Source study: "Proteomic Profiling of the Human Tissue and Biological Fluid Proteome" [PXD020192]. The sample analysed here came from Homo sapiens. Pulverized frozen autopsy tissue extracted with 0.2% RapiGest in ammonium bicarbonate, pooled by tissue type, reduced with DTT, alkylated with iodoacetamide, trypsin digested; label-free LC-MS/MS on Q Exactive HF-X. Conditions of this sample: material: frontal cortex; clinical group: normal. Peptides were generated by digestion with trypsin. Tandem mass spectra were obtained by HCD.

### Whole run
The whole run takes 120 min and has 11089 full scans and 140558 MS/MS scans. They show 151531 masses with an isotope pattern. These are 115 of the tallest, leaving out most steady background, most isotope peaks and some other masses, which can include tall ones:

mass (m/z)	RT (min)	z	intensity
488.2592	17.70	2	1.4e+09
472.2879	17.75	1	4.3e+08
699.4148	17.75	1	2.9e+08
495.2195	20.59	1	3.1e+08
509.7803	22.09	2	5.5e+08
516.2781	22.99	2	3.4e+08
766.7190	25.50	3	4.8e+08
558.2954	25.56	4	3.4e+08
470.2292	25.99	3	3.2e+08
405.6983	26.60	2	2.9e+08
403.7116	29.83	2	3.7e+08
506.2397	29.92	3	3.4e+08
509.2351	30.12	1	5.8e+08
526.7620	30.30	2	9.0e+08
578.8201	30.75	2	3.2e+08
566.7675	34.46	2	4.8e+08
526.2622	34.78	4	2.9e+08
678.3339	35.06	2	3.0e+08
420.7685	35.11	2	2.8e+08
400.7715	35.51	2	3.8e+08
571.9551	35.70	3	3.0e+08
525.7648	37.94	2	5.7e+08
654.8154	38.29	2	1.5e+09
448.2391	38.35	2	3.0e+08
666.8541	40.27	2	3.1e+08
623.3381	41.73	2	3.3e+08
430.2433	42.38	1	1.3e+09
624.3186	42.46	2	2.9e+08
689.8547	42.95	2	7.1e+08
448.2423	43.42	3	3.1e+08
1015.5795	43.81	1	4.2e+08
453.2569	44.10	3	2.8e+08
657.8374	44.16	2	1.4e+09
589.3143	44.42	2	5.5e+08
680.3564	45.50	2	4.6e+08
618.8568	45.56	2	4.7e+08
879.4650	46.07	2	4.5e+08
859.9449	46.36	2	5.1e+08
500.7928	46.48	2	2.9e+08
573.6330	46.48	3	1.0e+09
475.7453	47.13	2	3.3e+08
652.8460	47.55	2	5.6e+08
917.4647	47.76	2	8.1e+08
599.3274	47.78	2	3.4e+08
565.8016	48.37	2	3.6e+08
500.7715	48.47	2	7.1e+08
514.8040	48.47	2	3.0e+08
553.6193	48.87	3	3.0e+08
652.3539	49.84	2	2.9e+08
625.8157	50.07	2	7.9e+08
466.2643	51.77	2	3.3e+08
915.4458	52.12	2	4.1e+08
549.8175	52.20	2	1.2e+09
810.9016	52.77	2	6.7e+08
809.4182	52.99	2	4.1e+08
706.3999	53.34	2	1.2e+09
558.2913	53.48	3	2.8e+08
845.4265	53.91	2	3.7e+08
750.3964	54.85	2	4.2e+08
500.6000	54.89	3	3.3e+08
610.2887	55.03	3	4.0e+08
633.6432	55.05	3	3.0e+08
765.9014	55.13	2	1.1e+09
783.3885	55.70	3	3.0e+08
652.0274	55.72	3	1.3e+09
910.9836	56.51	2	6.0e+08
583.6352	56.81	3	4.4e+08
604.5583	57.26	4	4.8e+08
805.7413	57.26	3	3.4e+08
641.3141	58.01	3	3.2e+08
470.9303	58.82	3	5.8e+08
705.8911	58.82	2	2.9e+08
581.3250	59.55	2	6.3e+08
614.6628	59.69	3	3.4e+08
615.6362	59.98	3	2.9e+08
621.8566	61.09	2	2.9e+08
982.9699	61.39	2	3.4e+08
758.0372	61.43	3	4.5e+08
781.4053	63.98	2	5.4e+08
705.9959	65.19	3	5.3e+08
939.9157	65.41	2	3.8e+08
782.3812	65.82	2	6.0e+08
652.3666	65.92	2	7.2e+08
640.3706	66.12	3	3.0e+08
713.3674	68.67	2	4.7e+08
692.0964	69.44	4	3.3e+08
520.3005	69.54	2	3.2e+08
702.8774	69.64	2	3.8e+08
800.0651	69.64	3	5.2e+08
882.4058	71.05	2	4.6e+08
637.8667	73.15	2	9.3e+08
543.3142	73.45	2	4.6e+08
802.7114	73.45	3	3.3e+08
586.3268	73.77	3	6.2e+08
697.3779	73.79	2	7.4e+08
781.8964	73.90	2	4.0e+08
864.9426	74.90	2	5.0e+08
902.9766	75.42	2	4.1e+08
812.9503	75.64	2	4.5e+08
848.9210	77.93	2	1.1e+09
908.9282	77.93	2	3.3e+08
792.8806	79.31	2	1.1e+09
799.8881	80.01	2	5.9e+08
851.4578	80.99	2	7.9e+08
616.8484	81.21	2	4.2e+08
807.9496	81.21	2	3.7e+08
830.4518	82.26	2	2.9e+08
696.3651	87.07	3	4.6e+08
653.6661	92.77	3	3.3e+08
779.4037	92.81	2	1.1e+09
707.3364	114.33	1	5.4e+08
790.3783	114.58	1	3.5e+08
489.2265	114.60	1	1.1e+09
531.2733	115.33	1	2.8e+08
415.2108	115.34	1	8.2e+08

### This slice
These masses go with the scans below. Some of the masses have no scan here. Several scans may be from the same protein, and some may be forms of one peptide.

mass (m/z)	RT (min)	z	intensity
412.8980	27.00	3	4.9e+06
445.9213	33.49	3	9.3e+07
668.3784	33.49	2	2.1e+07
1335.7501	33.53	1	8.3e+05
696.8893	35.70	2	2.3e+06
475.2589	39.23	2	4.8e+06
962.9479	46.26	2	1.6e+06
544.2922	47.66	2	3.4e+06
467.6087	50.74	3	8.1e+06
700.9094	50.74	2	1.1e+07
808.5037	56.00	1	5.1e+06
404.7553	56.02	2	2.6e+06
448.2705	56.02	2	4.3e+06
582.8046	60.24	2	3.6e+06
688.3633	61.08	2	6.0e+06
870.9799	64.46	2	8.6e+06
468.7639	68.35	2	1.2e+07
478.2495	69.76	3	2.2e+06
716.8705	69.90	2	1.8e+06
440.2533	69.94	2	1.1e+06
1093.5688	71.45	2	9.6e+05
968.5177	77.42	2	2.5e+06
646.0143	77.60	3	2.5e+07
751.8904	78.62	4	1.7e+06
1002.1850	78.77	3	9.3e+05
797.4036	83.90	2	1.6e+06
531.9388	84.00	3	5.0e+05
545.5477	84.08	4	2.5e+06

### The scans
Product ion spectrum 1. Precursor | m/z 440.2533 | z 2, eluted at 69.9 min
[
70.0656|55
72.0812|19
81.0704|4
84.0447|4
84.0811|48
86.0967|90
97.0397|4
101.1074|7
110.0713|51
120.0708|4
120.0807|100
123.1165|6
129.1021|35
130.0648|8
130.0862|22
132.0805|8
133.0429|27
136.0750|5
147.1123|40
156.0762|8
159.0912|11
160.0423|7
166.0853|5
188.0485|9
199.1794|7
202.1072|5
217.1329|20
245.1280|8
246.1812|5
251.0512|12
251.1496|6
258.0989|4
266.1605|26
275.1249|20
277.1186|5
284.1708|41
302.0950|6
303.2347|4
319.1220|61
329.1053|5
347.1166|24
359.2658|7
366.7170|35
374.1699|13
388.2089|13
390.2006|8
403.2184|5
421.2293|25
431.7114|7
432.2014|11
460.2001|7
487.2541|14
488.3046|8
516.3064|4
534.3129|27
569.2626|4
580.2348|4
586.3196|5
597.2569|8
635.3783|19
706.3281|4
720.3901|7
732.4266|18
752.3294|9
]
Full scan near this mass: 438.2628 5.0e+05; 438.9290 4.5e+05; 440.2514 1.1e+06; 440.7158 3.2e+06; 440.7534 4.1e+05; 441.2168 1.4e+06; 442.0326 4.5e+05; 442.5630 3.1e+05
Assignment: FPFELVK [0.50]; alternatively FPFEIVK [0.50]
From: Dynamin-1 (DNM1, Q05193) (or a close relative)
Assigned peaks (best match):
70.0656 → P immonium
72.0812 → V immonium
84.0447 → E-H2O immonium
84.0811 → K-NH3 immonium
86.0967 → L/I immonium
101.1074 → K immonium
120.0807 → F immonium
129.1021 → y1-H2O
130.0862 → y1-NH3
147.1123 → y1
217.1329 → a2
245.1280 → b2
246.1812 → y2
277.1186 → FE internal
359.2658 → y3
366.7170 → y6++
374.1699 → PFE internal
390.2006 → FEL internal
487.2541 → PFEL internal
488.3046 → y4
586.3196 → PFELV internal
635.3783 → y5
732.4266 → y6

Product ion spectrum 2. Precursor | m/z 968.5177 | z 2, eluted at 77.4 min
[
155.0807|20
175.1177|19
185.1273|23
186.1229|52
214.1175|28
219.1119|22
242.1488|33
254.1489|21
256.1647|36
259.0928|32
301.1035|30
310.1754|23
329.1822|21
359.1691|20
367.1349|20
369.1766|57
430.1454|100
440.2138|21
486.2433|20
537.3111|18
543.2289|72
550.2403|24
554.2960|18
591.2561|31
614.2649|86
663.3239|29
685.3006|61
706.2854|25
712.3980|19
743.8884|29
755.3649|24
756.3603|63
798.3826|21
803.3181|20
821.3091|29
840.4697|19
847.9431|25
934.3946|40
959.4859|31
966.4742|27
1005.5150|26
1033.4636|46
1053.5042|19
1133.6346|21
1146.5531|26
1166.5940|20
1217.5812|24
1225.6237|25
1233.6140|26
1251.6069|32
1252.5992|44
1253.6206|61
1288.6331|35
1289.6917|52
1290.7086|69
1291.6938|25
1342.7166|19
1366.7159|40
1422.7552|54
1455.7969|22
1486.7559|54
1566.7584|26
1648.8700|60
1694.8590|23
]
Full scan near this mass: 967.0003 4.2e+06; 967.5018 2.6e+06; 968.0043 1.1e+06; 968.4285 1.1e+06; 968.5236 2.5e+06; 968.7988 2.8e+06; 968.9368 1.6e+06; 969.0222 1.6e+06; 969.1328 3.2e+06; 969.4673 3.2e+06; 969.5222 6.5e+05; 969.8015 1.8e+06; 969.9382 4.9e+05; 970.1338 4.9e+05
Assignment: LQSQLLSLEKEVEEYK [0.45]; alternatively LQSQLLSIEKEVEEYK [0.45]
From: Dynamin-1 (DNM1, Q05193) (or a close relative)
Assigned peaks (best match):
242.1488 → b2
310.1754 → y2
329.1822 → b3
440.2138 → b4-NH3
847.9431 → y14++
1053.5042 → y8
1166.5940 → y9
1253.6206 → y10
1366.7159 → y11
1694.8590 → y14

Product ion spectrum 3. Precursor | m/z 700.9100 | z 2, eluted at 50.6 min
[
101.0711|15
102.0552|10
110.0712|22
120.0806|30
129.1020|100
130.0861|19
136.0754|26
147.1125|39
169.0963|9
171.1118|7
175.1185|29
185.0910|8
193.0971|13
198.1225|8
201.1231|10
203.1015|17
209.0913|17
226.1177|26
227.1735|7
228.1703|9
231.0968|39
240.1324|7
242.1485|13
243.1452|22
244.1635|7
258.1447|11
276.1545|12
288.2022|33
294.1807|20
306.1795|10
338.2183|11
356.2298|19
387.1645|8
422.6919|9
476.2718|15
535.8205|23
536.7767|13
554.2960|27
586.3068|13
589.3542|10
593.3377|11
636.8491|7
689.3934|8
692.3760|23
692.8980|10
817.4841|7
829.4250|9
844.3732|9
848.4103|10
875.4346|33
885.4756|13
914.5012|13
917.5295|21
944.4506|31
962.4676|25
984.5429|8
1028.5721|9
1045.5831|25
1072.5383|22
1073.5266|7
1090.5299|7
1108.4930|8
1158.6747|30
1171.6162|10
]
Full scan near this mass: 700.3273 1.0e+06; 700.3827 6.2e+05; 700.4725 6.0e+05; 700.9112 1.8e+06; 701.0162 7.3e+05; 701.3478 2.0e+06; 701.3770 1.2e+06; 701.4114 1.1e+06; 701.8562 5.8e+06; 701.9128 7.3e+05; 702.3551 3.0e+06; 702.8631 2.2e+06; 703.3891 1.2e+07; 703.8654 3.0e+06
Assignment: NKLQSQLLSIEK [0.99]
From: Dynamin-1 (DNM1, Q05193)
Assigned peaks:
101.0711 → Q immonium
102.0552 → E immonium
129.1020 → y1-H2O
130.0861 → y1-NH3
147.1125 → y1
226.1177 → b2-NH3
243.1452 → b2
258.1447 → y2-H2O
276.1545 → y2
338.2183 → b3-H2O
356.2298 → b3
476.2718 → y4
554.2960 → b5-NH3
589.3542 → y5
917.5295 → y8
1028.5721 → y9-NH3
1045.5831 → y9
1158.6747 → y10
Probable co-eluting peptide: TEVKDFQPYFK, 2+, precursor 701.35. Ions: b2 231.0968, y2 294.1807, y6 829.4250, b7 848.4103, y7 944.4506, y8 1072.5383, y9 1171.6162

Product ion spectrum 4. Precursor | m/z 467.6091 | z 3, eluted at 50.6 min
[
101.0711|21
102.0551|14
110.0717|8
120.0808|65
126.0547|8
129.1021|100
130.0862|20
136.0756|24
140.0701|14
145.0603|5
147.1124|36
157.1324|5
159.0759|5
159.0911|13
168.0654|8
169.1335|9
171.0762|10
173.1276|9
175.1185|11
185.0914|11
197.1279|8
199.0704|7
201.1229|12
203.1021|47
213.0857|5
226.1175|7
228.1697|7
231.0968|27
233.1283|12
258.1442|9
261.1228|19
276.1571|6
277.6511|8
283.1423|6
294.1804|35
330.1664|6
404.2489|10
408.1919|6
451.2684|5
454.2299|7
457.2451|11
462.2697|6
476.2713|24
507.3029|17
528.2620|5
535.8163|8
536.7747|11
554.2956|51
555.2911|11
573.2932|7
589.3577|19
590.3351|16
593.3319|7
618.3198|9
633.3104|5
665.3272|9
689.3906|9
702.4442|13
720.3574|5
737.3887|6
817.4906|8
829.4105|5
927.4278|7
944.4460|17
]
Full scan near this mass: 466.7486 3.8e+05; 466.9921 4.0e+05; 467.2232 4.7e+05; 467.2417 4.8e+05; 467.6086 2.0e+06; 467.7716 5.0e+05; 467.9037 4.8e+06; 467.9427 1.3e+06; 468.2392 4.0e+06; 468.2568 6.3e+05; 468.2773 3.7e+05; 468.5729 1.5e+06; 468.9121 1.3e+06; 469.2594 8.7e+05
The same neutral mass as scan 3, in a different charge state and at about the same time. Shared peaks include that scan's y1, y2, y4 and y5.
Assignment: NKLQSQLLSIEK [0.90]
From: Dynamin-1 (DNM1, Q05193)
Assigned peaks:
101.0711 → Q immonium
102.0551 → E immonium
129.1021 → y1-H2O
130.0862 → y1-NH3
147.1124 → y1
226.1175 → b2-NH3
258.1442 → y2-H2O
276.1571 → y2
277.6511 → b5-NH3++
476.2713 → y4
554.2956 → b5-NH3
589.3577 → y5
702.4442 → y6
Probable co-eluting peptide: TEVKDFQPYFK, 3+, precursor 467.91. Ions: b2 231.0968, y2 294.1804, b3 330.1664, y3 457.2451, b5 573.2932, b6 720.3574

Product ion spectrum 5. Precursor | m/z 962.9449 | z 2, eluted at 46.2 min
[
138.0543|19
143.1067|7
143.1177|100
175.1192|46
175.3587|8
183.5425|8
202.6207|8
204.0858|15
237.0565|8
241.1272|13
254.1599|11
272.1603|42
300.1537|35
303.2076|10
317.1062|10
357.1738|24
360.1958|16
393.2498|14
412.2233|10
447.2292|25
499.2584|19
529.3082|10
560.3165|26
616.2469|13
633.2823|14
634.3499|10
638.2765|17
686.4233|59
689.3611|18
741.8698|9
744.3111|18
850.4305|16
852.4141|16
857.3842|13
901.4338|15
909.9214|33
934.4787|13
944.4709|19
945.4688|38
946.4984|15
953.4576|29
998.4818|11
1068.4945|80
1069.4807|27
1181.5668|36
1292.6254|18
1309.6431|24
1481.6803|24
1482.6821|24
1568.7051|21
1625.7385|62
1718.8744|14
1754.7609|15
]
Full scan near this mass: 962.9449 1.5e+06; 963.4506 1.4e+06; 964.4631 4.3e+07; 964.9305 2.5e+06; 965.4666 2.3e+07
Assignment: [Carbamidomethyl]-IEGSGDQIDTYELSGGAR [0.70]; alternatively IE[Carbamidomethyl]GSGDQIDTYELSGGAR [0.10]
From: Dynamin-1 (DNM1, Q05193), if the peptide is right
Assigned peaks (best match):
143.1177 → a1
175.1192 → y1
272.1603 → a2
300.1537 → b2
317.1062 → GSGD internal
357.1738 → b3
360.1958 → y4
447.2292 → y5
560.3165 → y6
616.2469 → b6
689.3611 → y7
744.3111 → b7
852.4141 → y8
857.3842 → b8
953.4576 → y9
1068.4945 → y10
1181.5668 → y11
1292.6254 → y12-NH3
1309.6431 → y12
1481.6803 → y14
1482.6821 → y14 13C
1568.7051 → y15
1625.7385 → y16
1754.7609 → y17

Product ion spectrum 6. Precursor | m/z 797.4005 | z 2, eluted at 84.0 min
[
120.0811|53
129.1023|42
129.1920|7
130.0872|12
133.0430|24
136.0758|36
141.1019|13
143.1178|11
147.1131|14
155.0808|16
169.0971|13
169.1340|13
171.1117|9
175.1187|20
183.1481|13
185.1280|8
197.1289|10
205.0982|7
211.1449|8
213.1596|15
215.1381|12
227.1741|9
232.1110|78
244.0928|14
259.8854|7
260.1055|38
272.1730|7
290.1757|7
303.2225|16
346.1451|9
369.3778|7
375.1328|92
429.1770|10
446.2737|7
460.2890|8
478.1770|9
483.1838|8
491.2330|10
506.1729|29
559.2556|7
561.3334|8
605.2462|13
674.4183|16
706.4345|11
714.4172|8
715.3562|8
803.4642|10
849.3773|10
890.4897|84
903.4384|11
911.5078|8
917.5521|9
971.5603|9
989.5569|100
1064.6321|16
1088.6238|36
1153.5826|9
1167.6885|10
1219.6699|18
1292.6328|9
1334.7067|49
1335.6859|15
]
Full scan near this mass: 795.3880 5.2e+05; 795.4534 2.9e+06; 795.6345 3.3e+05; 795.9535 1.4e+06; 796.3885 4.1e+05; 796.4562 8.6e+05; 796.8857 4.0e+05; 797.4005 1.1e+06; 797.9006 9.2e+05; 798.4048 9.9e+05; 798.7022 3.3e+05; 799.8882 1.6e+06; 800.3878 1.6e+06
Assignment: C[Carbamidomethyl]VDMVVSELTATIR [0.99]
From: a variant or close relative of Dynamin-1 (DNM1, Q05193)
Assigned peaks:
133.0430 → a1
175.1187 → y1
197.1289 → LT-H2O internal
215.1381 → LT internal
232.1110 → a2
260.1055 → b2
346.1451 → VDM internal
375.1328 → b3
460.2890 → y4
478.1770 → a4
506.1729 → b4
561.3334 → y5
605.2462 → b5
674.4183 → y6
803.4642 → y7
890.4897 → y8
971.5603 → y9-H2O
989.5569 → y9
1088.6238 → y10
1219.6699 → y11
1334.7067 → y12

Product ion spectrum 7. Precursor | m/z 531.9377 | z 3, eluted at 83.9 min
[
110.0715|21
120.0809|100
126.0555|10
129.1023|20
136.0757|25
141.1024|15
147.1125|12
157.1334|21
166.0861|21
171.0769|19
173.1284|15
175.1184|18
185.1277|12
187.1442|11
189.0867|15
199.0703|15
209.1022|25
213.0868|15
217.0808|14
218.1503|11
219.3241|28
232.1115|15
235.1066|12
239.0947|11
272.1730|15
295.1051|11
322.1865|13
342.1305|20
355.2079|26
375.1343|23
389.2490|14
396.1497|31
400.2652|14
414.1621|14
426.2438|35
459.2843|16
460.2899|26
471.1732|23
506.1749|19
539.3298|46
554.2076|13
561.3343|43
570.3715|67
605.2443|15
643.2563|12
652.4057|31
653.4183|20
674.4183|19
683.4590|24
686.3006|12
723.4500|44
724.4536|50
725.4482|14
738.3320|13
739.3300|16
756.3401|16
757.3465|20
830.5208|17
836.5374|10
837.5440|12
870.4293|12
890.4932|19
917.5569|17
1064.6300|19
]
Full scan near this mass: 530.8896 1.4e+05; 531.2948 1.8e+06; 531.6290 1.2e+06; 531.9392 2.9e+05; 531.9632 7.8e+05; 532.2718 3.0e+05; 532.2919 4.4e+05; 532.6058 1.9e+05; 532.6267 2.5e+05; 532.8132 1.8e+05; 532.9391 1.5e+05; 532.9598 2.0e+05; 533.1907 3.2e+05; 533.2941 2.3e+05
The same neutral mass as scan 6, at another charge and at about the same time. Shared peaks include scan 6's b3, b4, b5, y1, y4, y5, y6 and y8.
Assignment: C[Carbamidomethyl]VDMVVSELTATIR [0.99]
From: a variant or close relative of Dynamin-1 (DNM1, Q05193)
Assigned peaks:
175.1184 → y1
232.1115 → a2
375.1343 → b3
389.2490 → y3
460.2899 → y4
506.1749 → b4
561.3343 → y5
605.2443 → b5
674.4183 → y6
686.3006 → b6-H2O
890.4932 → y8
Probable co-eluting peptide: ESNTVFSFLGLKPR, 3+, precursor 532.29. Ions: b2 217.0808, y2 272.1730, y3 400.2652, y5 570.3715, y6 683.4590, y7 830.5208, y8 917.5569, y9 1064.6300

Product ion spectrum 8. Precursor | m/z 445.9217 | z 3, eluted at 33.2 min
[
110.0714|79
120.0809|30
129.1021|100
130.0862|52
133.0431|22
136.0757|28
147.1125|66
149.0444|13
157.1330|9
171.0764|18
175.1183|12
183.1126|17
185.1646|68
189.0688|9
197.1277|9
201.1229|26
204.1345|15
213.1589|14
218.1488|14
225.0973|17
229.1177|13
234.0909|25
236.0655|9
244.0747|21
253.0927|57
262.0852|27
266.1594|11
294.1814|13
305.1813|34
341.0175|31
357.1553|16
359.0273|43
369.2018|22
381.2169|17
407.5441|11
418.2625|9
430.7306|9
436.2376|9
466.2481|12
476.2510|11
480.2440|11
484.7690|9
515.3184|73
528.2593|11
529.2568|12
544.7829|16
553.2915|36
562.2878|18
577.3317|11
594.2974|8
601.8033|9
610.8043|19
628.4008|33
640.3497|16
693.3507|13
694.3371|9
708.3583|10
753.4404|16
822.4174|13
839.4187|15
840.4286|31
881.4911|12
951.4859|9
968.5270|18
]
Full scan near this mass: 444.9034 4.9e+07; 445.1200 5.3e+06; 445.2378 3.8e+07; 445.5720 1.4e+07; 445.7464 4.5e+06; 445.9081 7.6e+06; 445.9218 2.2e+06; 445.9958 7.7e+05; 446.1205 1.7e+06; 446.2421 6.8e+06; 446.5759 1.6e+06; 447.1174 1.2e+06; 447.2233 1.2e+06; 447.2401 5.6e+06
Assignment: VLNQQLTNHIR [0.98]
From: Dynamin-1 (DNM1, Q05193) (or a close relative)
Assigned peaks:
110.0714 → H immonium
175.1183 → y1
185.1646 → a2
213.1589 → b2
553.2915 → y9-H2O++
640.3497 → y5
753.4404 → y6
881.4911 → y7

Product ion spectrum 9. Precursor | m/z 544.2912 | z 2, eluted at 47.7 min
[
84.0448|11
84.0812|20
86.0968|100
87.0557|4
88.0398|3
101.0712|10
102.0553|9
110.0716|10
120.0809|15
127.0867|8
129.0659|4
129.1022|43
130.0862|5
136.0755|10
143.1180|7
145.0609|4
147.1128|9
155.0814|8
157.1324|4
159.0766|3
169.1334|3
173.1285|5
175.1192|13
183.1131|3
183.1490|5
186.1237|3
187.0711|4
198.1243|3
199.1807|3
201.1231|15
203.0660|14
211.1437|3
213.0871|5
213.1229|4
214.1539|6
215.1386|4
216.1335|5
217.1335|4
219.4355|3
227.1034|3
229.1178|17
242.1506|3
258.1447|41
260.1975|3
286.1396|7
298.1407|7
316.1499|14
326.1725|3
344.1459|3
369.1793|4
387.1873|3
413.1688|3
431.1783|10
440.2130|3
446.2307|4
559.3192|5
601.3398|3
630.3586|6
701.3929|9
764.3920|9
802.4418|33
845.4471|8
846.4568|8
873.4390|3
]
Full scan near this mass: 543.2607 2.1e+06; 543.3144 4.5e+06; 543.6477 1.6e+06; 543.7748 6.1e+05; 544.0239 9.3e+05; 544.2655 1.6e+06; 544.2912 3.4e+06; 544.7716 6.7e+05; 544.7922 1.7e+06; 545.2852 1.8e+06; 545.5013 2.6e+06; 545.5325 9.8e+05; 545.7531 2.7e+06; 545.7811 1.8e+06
Assignment: [Carbamidomethyl]-DITAALAAER [0.65]; alternatively D[Carbamidomethyl]ITAALAAER [0.05]
From: Dynamin-1 (DNM1, Q05193), if the peptide is right
Assigned peaks (best match):
84.0448 → E-H2O immonium
86.0968 → L/I immonium
88.0398 → D immonium
102.0553 → E immonium
145.0609 → a1
175.1192 → y1
258.1447 → a2
286.1396 → b2
369.1793 → b3-H2O
387.1873 → b3
440.2130 → b4-H2O
446.2307 → y4
559.3192 → y5
630.3586 → y6
701.3929 → y7
802.4418 → y8

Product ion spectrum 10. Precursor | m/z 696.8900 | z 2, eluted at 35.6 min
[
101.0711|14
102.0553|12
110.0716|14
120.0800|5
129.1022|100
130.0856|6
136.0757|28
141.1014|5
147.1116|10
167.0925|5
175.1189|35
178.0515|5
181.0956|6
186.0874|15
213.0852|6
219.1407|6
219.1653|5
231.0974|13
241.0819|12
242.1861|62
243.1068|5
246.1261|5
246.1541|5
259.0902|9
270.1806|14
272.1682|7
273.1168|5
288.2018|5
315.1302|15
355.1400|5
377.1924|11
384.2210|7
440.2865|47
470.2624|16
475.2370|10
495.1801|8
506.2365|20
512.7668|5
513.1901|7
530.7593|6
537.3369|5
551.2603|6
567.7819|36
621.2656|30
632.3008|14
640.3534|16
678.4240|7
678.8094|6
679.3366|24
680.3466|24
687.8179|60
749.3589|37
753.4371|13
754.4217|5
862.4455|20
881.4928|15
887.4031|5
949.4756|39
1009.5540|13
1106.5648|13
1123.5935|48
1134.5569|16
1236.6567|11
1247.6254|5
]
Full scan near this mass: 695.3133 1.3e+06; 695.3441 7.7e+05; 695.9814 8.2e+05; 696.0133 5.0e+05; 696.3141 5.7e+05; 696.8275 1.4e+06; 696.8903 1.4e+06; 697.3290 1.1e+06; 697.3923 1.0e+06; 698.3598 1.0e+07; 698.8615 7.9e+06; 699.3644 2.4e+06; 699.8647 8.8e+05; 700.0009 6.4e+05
Against scan 8, this peptide measures about 57.02 Da heavier. Recurring here: scan 8's y1 and y7. Moved by the same mass: scan 8's b2 to 270.1806.
Assignment: [Carbamidomethyl]-VLNQQLTNHIR [0.60]
From: Dynamin-1 (DNM1, Q05193) (or a close relative), if the peptide is right
Assigned peaks:
101.0711 → Q immonium
110.0716 → H immonium
129.1022 → a1
175.1189 → y1
242.1861 → a2
270.1806 → b2
288.2018 → y2
384.2210 → b3
881.4928 → y7
1009.5540 → y8
1106.5648 → y9-NH3
1123.5935 → y9

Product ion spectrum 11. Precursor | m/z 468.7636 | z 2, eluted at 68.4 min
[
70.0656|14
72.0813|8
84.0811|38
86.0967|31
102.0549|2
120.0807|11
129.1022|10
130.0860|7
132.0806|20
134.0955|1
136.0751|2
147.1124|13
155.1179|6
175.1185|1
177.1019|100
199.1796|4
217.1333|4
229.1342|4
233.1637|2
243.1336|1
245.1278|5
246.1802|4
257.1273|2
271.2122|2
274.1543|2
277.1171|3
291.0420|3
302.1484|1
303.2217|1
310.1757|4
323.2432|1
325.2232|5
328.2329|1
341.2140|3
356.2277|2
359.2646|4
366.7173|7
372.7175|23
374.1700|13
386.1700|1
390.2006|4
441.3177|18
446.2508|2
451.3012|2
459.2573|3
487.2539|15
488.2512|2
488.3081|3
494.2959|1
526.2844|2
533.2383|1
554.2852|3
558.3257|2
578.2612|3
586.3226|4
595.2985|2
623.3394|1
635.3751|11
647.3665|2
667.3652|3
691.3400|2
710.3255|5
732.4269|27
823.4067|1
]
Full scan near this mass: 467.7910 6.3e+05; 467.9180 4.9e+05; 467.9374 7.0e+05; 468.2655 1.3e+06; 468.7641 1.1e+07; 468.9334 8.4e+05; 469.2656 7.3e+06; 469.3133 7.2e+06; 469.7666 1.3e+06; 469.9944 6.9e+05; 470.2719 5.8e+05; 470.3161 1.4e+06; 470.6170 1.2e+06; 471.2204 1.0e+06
Assignment: [Carbamidomethyl]-FPFELVK [0.45]; alternatively [Carbamidomethyl]-FPFEIVK [0.45]
From: Dynamin-1 (DNM1, Q05193) (or a close relative)
Assigned peaks (best match):
70.0656 → P immonium
72.0813 → V immonium
84.0811 → K-NH3 immonium
86.0967 → L/I immonium
102.0549 → E immonium
120.0807 → F immonium
129.1022 → y1-H2O
130.0860 → y1-NH3
147.1124 → y1
177.1019 → a1
217.1333 → PF-CO internal
243.1336 → EL internal
245.1278 → PF internal
246.1802 → y2
274.1543 → a2
277.1171 → FE internal
302.1484 → b2
359.2646 → y3
366.7173 → y6++
374.1700 → PFE internal
390.2006 → FEL internal
487.2539 → PFEL internal
488.3081 → y4
578.2612 → b4
586.3226 → PFELV internal
635.3751 → y5
691.3400 → b5
732.4269 → y6

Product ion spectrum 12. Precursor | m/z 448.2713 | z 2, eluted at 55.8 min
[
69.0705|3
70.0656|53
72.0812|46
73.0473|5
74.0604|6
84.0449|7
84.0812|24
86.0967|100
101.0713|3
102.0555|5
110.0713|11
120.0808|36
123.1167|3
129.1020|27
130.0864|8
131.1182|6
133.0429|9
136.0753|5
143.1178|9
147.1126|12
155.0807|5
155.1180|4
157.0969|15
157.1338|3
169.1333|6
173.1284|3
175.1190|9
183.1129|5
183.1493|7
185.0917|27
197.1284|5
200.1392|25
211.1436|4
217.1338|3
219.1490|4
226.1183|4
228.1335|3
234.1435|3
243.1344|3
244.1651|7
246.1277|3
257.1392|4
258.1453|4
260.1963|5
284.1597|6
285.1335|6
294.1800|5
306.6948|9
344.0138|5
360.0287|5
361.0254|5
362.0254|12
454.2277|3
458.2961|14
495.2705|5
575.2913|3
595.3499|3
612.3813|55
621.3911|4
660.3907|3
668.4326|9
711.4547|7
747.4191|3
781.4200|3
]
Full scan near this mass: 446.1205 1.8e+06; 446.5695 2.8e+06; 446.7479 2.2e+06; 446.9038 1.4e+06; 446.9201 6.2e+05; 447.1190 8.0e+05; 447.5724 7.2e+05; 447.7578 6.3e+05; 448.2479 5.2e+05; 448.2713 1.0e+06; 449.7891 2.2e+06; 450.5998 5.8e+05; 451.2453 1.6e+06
Assignment: not identified

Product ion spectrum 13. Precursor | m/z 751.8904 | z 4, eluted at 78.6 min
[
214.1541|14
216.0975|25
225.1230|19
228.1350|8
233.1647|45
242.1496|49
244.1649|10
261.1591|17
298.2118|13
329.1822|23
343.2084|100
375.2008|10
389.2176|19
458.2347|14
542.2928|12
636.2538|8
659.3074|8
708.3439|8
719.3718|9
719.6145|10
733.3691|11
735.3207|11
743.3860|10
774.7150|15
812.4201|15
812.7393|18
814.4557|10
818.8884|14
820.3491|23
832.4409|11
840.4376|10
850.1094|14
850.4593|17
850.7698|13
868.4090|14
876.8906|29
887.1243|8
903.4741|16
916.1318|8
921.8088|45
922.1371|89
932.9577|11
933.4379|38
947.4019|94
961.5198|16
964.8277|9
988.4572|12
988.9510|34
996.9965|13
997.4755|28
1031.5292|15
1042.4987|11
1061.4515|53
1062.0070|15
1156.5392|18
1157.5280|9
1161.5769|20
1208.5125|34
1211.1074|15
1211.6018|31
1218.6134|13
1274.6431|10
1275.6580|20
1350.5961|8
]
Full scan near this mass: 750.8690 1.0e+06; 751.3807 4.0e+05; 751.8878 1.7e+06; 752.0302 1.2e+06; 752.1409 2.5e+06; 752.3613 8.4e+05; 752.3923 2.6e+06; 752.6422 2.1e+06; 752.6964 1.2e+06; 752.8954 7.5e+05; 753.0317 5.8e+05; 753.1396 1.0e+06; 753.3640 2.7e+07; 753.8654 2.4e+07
Assignment: LQSQLLSIEKEVEEYKNFRPDDPAR [0.90]
From: Dynamin-1 (DNM1, Q05193)
Assigned peaks:
214.1541 → a2
225.1230 → b2-NH3
242.1496 → b2
329.1822 → b3
343.2084 → y3
458.2347 → y4
774.7150 → y19+++
812.4201 → y20+++
818.8884 → y13++
850.1094 → y21+++
868.4090 → y14++
921.8088 → y23+++
922.1371 → y23+++ 13C
932.9577 → y15++
996.9965 → y16++
1161.5769 → y19++
1274.6431 → y21++
Probable co-eluting peptide: FLQLLC[Carbamidomethyl]EGHNSDFQNYLR, 3+, precursor 752.03. Ions: b2 261.1591, b3 389.2176, y6 840.4376, y8 1042.4987, y9 1156.5392

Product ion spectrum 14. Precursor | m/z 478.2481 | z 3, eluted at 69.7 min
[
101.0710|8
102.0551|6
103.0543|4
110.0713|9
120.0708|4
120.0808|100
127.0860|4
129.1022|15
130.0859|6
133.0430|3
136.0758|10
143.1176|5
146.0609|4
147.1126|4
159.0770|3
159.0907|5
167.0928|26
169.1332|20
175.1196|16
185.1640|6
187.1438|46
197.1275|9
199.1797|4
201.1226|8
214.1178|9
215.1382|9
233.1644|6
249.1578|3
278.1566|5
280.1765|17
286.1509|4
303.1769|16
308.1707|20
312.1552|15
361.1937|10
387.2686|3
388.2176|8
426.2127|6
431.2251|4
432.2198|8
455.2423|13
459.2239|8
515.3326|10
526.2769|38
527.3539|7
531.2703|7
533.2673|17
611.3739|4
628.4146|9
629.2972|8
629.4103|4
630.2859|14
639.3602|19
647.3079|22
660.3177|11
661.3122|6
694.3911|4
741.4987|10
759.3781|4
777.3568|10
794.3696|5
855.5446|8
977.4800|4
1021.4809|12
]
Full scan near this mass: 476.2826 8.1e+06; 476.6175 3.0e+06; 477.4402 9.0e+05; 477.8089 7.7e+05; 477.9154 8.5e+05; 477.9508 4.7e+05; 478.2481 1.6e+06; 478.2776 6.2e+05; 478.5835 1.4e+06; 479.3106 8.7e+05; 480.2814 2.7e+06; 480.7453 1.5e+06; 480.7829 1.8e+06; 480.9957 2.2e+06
Assignment: [Carbamidomethyl]-HIFALFNTEQR [0.60]; alternatively H[Carbamidomethyl]IFALFNTEQR [0.15]
From: Dynamin-1 (DNM1, Q05193) (or a close relative), if the peptide is right
Assigned peaks (best match):
101.0710 → Q immonium
102.0551 → E immonium
110.0713 → H immonium
120.0808 → F immonium
167.0928 → a1
175.1196 → y1
280.1765 → a2
286.1509 → y2-NH3
303.1769 → y2
308.1707 → b2
432.2198 → y3
455.2423 → b3
526.2769 → b4
533.2673 → y4
629.2972 → y5-H2O
630.2859 → y5-NH3
639.3602 → b5
647.3079 → y5
777.3568 → y6-NH3

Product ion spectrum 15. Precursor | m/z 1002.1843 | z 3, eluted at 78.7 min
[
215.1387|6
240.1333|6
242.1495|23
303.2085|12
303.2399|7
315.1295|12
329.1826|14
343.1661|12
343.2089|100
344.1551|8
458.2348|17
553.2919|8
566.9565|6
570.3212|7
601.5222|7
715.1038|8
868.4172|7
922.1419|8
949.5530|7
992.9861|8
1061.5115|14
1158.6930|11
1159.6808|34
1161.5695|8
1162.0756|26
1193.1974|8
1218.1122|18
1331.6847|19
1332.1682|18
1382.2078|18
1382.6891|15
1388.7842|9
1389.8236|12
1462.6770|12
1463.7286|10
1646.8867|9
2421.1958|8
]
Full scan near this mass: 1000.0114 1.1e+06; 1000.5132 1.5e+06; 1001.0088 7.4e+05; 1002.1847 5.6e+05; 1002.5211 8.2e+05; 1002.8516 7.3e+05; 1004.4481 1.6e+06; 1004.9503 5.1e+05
The same neutral mass as scan 13, in a different charge state and at about the same time. Recurring here: scan 13's b2, b3, y3, y4, y14++ and y19++.
Assignment: LQSQLLSIEKEVEEYKNFRPDDPAR [0.90]
From: Dynamin-1 (DNM1, Q05193)
Assigned peaks:
242.1495 → b2
329.1826 → b3
343.2089 → y3
344.1551 → QSQ internal
458.2348 → y4
553.2919 → b5-NH3
570.3212 → b5
868.4172 → y14++
1061.5115 → y17++
1161.5695 → y19++
1218.1122 → y20++
1331.6847 → b22++
1382.2078 → y23++

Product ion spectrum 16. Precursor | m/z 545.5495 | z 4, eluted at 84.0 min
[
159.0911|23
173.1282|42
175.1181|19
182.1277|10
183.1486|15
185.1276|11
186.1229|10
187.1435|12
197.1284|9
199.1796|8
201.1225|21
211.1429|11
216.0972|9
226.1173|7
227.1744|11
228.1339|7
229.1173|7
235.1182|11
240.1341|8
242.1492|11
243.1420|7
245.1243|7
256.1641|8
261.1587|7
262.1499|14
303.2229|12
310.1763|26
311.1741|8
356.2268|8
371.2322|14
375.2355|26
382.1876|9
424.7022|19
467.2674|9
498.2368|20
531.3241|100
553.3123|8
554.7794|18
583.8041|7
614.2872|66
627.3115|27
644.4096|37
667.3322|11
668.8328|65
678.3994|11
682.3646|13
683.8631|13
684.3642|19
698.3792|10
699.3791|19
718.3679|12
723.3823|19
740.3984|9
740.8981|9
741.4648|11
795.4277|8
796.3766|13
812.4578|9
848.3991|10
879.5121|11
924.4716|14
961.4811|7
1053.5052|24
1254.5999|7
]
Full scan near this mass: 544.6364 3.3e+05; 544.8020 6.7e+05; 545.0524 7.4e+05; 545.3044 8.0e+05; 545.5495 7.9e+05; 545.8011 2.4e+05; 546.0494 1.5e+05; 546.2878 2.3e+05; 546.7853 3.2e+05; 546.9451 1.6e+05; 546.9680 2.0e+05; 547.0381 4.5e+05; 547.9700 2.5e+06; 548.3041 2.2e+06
Assignment: NKLQSQLLSIEKEVEEYK via the M+1 peak [0.99]
From: Dynamin-1 (DNM1, Q05193)
Assigned peaks:
226.1173 → b2-NH3
243.1420 → b2
310.1763 → y2
356.2268 → b3
371.2322 → IEK internal
467.2674 → b4-NH3
553.3123 → b5-H2O
583.8041 → y9++
627.3115 → y10++
667.3322 → y5
682.3646 → b6-NH3
683.8631 → y11++
684.3642 → y11++ 13C
699.3791 → b6
740.3984 → y12++
740.8981 → y12++ 13C
795.4277 → b7-NH3
796.3766 → y6
812.4578 → b7
924.4716 → y7
1053.5052 → y8

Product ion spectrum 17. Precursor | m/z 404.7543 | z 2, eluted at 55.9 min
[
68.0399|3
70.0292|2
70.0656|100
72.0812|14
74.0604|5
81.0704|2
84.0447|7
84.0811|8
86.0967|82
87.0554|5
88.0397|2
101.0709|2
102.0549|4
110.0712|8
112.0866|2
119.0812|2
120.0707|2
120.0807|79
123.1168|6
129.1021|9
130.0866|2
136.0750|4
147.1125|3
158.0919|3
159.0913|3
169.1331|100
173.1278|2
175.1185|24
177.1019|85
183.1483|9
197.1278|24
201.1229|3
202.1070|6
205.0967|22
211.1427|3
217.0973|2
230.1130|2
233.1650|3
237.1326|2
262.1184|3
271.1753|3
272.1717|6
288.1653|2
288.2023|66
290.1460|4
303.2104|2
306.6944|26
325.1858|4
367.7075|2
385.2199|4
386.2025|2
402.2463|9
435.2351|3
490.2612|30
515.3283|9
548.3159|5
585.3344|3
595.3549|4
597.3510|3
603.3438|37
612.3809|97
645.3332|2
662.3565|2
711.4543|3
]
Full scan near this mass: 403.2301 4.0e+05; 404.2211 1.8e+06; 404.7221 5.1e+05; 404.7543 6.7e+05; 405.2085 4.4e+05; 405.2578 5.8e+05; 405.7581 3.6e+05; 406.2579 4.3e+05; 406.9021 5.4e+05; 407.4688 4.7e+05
Assignment: PVPINLR [0.99]
From: Dynamin-1 (DNM1, Q05193) (or a close relative)
Assigned peaks:
70.0656 → P immonium
72.0812 → V immonium
86.0967 → L/I immonium
87.0554 → N immonium
112.0866 → R-NH3 immonium
158.0919 → y1-NH3
169.1331 → a2
175.1185 → y1
183.1483 → PI-CO internal
197.1278 → b2
211.1427 → PI internal
271.1753 → y2-NH3
288.2023 → y2
306.6944 → y5++
325.1858 → PIN internal
385.2199 → y3-NH3
402.2463 → y3
515.3283 → y4
595.3549 → y5-NH3
612.3809 → y5
711.4543 → y6

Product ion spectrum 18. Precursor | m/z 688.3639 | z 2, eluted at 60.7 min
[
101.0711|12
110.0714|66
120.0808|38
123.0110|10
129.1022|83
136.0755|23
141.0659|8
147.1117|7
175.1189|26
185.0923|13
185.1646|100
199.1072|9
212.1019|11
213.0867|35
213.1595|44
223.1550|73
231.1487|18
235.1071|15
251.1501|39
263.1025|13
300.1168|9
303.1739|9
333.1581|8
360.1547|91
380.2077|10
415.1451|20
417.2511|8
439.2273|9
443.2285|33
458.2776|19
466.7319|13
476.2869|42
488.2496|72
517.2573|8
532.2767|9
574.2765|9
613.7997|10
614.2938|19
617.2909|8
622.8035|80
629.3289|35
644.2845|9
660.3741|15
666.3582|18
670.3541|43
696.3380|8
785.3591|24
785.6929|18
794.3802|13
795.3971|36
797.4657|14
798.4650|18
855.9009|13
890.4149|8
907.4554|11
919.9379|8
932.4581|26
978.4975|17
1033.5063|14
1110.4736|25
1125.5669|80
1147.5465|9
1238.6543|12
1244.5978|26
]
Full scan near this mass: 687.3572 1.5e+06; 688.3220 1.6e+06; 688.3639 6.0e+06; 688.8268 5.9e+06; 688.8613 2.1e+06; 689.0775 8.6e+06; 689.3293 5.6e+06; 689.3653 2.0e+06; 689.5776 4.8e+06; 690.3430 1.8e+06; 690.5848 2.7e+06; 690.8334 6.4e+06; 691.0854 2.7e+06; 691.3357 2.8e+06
Assignment: HIFALFNTEQR [0.90]
From: Dynamin-1 (DNM1, Q05193) (or a close relative)
Assigned peaks:
101.0711 → Q immonium
110.0714 → H immonium
120.0808 → F immonium
175.1189 → y1
223.1550 → a2
251.1501 → b2
303.1739 → y2
380.2077 → b3-H2O
794.3802 → y6
907.4554 → y7
978.4975 → y8
1125.5669 → y9
1238.6543 → y10

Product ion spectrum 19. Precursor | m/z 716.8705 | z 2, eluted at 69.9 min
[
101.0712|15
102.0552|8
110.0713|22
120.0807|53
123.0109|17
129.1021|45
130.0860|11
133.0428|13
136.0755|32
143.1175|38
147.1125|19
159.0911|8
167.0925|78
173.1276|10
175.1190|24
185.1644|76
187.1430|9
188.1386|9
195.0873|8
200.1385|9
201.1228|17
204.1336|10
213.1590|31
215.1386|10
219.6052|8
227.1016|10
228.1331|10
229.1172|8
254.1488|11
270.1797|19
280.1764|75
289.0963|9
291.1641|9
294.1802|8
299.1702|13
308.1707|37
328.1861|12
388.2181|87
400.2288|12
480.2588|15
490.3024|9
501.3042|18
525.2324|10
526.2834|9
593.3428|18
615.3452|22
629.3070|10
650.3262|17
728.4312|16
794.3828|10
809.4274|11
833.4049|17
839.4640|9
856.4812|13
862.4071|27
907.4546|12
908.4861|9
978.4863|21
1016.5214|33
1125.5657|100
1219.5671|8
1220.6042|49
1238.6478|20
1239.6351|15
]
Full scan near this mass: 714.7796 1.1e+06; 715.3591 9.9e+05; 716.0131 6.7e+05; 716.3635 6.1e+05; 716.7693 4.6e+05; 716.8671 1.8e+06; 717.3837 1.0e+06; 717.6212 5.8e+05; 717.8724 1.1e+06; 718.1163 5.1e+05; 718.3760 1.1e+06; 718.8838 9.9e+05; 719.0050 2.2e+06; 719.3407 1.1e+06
Relative to scan 18, the neutral mass is about 57.01 Da heavier. Shared peaks include that scan's y1, y6, y7, y8, y9 and y10. Moved by the same mass: that scan's b2 to 308.1707.
Assignment: H[Carbamidomethyl]IFALFNTEQR [0.70]; alternatively [Carbamidomethyl]-HIFALFNTEQR [0.20]
From: Dynamin-1 (DNM1, Q05193) (or a close relative)
Assigned peaks (best match):
101.0712 → Q immonium
102.0552 → E immonium
110.0713 → H immonium
120.0807 → F immonium
167.0925 → a1
175.1190 → y1
280.1764 → a2
308.1707 → b2
526.2834 → b4
629.3070 → y5-H2O
794.3828 → y6
907.4546 → y7
978.4863 → y8
1125.5657 → y9
1238.6478 → y10

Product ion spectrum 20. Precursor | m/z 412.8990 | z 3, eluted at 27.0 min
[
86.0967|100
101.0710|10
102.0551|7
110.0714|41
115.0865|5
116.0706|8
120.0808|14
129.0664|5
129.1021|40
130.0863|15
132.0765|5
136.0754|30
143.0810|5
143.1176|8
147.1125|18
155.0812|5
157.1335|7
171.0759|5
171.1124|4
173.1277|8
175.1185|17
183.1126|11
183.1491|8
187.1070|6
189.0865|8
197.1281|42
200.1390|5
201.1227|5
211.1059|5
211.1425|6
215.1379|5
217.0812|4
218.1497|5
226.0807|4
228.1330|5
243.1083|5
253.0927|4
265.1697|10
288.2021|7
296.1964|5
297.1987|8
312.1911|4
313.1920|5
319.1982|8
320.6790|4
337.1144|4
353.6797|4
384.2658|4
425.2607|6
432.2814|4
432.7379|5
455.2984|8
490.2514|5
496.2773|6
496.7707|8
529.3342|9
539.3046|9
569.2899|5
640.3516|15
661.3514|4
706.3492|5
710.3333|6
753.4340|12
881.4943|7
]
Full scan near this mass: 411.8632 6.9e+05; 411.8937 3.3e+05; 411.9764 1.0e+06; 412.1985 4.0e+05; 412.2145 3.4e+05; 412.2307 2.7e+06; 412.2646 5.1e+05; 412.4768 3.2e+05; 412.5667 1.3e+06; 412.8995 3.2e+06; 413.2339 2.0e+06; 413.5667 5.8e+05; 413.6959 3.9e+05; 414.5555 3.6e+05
Relative to scan 8, this peptide measures about 99.07 Da lighter. Recurring here: scan 8's y1, y5, y6 and y7.
Assignment: LNQQLTNHIR [0.99]
From: Dynamin-1 (DNM1, Q05193) (or a close relative)
Assigned peaks:
86.0967 → L/I immonium
101.0710 → Q immonium
110.0714 → H immonium
175.1185 → y1
200.1390 → a2
211.1059 → b2-NH3
228.1330 → b2
288.2021 → y2
320.6790 → y5++
425.2607 → y3
432.7379 → y7-NH3++
496.2773 → y8-H2O++
496.7707 → y8-NH3++
539.3046 → y4
640.3516 → y5
753.4340 → y6
881.4943 → y7

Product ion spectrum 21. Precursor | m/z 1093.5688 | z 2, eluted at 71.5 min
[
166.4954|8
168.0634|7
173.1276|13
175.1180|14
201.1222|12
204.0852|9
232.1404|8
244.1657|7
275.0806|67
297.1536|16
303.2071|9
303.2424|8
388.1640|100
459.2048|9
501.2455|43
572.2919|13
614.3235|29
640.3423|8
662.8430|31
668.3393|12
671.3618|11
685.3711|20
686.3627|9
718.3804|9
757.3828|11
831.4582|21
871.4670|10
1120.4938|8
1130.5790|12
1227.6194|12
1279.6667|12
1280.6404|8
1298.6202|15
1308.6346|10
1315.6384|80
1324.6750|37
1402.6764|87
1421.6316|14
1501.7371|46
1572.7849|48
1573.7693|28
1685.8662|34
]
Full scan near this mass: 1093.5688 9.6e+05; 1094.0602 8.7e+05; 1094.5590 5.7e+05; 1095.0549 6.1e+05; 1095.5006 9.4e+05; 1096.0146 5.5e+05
Assignment: NC[Carbamidomethyl]LILAVSPANSDLANSDALK [0.90]
From: Dynamin-1 (DNM1, Q05193)
Assigned peaks:
275.0806 → b2
388.1640 → b3
501.2455 → b4
614.3235 → b5
668.3393 → b6-NH3
685.3711 → b6
718.3804 → y7
831.4582 → y8
871.4670 → b8
1298.6202 → y13-NH3
1315.6384 → y13
1402.6764 → y14
1501.7371 → y15
1572.7849 → y16
1685.8662 → y17

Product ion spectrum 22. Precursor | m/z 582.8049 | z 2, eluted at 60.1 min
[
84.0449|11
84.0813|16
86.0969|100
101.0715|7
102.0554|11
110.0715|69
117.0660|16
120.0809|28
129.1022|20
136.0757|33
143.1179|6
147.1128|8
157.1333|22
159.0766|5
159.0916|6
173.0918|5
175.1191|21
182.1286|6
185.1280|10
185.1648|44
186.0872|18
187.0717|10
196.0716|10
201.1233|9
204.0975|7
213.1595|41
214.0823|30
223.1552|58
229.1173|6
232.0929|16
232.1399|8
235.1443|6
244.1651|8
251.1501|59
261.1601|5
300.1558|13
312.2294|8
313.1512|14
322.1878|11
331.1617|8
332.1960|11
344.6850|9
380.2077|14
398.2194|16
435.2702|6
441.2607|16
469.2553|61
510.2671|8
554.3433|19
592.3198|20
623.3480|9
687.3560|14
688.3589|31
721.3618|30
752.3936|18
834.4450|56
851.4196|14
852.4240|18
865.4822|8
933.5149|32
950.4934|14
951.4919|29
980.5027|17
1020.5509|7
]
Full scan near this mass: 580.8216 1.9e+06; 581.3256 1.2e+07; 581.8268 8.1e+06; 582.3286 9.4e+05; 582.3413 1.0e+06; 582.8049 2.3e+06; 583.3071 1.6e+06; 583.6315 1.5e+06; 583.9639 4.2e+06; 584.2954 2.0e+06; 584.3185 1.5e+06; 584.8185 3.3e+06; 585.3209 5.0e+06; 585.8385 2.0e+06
Assignment: [Carbamidomethyl]-SSVLENFVGR [0.75]
From: Dynamin-1 (DNM1, Q05193) (or a close relative), if the peptide is right
Assigned peaks:
84.0449 → E-H2O immonium
86.0969 → L/I immonium
102.0554 → E immonium
117.0660 → a1
120.0809 → F immonium
175.1191 → y1
204.0975 → a2
214.0823 → b2-H2O
232.0929 → b2
232.1399 → y2
313.1512 → b3-H2O
331.1617 → b3
592.3198 → y5
721.3618 → y6
834.4450 → y7
933.5149 → y8
1020.5509 → y9

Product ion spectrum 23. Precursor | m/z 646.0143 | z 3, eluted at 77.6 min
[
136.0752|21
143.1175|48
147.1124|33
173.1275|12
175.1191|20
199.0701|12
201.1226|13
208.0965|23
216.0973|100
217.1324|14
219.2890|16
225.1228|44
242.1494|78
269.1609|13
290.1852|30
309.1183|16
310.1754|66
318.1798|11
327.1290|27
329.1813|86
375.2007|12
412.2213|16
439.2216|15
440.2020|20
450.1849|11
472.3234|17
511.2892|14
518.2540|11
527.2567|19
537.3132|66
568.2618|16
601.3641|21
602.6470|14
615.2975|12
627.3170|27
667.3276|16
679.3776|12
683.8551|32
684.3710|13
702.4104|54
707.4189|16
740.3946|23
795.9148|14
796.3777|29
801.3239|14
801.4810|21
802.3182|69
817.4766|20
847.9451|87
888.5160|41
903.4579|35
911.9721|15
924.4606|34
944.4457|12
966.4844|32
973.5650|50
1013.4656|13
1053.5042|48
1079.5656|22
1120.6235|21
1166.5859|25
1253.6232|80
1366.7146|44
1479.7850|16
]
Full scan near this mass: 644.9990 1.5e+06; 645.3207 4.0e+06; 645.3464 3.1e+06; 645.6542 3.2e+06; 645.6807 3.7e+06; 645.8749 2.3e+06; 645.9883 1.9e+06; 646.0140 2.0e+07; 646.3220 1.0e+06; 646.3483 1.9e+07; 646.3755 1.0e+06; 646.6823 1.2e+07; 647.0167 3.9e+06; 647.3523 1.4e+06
Assignment: LQSQLLSLEKEVEEYK [0.50]; alternatively LQSQLLSIEKEVEEYK [0.50]
From: Dynamin-1 (DNM1, Q05193) (or a close relative)
Assigned peaks (best match):
136.0752 → Y immonium
147.1124 → y1
173.1275 → LS-CO internal
201.1226 → LS internal
216.0973 → QS internal
225.1228 → b2-NH3
242.1494 → b2
310.1754 → y2
329.1813 → b3
439.2216 → y3
518.2540 → y8-H2O++
527.2567 → y8++
568.2618 → y4
627.3170 → y10++
667.3276 → y5
683.8551 → y11++
740.3946 → y12++
795.9148 → y13-NH3++
796.3777 → y6
847.9451 → y14++
903.4579 → y15-NH3++
911.9721 → y15++
924.4606 → y7
1053.5042 → y8
1166.5859 → y9
1253.6232 → y10
1366.7146 → y11
1479.7850 → y12
Probable co-eluting peptide: RPSANC[Carbamidomethyl]DPFSVTEALIR, 3+, precursor 644.99. Ions: y1 175.1191, y4 472.3234, y5 601.3641, y6 702.4104, b7 801.3239, y7 801.4810, y8 888.5160

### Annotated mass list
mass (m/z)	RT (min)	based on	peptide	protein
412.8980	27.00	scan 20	LNQQLTNHIR	DNM1 (or a close relative)
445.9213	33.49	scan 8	VLNQQLTNHIR	DNM1 (or a close relative)
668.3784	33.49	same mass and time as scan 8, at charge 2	VLNQQLTNHIR	DNM1 (or a close relative)
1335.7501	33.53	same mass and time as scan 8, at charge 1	VLNQQLTNHIR	DNM1 (or a close relative)
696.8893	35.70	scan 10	[Carbamidomethyl]-VLNQQLTNHIR (uncertain)	DNM1 (or a close relative), if the peptide is right
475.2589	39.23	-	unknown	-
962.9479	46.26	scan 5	[Carbamidomethyl]-IEGSGDQIDTYELSGGAR (uncertain)	DNM1, if the peptide is right
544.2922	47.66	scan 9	[Carbamidomethyl]-DITAALAAER (uncertain)	DNM1, if the peptide is right
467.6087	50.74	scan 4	NKLQSQLLSIEK	DNM1
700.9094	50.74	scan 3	NKLQSQLLSIEK	DNM1
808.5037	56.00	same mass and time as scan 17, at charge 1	PVPINLR	DNM1 (or a close relative)
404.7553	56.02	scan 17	PVPINLR	DNM1 (or a close relative)
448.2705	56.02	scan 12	unknown	-
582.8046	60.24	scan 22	[Carbamidomethyl]-SSVLENFVGR (uncertain)	DNM1 (or a close relative), if the peptide is right
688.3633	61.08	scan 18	HIFALFNTEQR	DNM1 (or a close relative)
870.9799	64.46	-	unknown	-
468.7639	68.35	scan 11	[Carbamidomethyl]-FPFELVK (I or L uncertain)	DNM1 (or a close relative)
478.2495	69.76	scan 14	[Carbamidomethyl]-HIFALFNTEQR (uncertain)	DNM1 (or a close relative), if the peptide is right
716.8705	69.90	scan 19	H[Carbamidomethyl]IFALFNTEQR (site uncertain)	DNM1 (or a close relative)
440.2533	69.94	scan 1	FPFELVK (I or L uncertain)	DNM1 (or a close relative)
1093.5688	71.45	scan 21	NC[Carbamidomethyl]LILAVSPANSDLANSDALK	DNM1
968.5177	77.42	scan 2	LQSQLLSLEKEVEEYK (I or L uncertain)	DNM1 (or a close relative)
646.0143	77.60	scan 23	LQSQLLSLEKEVEEYK (I or L uncertain)	DNM1 (or a close relative)
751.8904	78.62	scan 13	LQSQLLSIEKEVEEYKNFRPDDPAR	DNM1
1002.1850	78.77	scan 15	LQSQLLSIEKEVEEYKNFRPDDPAR	DNM1
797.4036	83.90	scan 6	C[Carbamidomethyl]VDMVVSELTATIR	a variant or close relative of DNM1
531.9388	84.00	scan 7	C[Carbamidomethyl]VDMVVSELTATIR	a variant or close relative of DNM1
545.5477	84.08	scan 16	NKLQSQLLSIEKEVEEYK via the M+1 peak	DNM1

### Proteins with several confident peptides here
- Scans 1, 2, 3, 4, 6, 7, 8, 11, 13, 15, 16, 17, 18, 19, 20, 21 and 23: 11 peptides of Dynamin-1 (DNM1, Q05193) or of its close relatives. Scans 5, 9, 10, 14 and 22 may belong here too.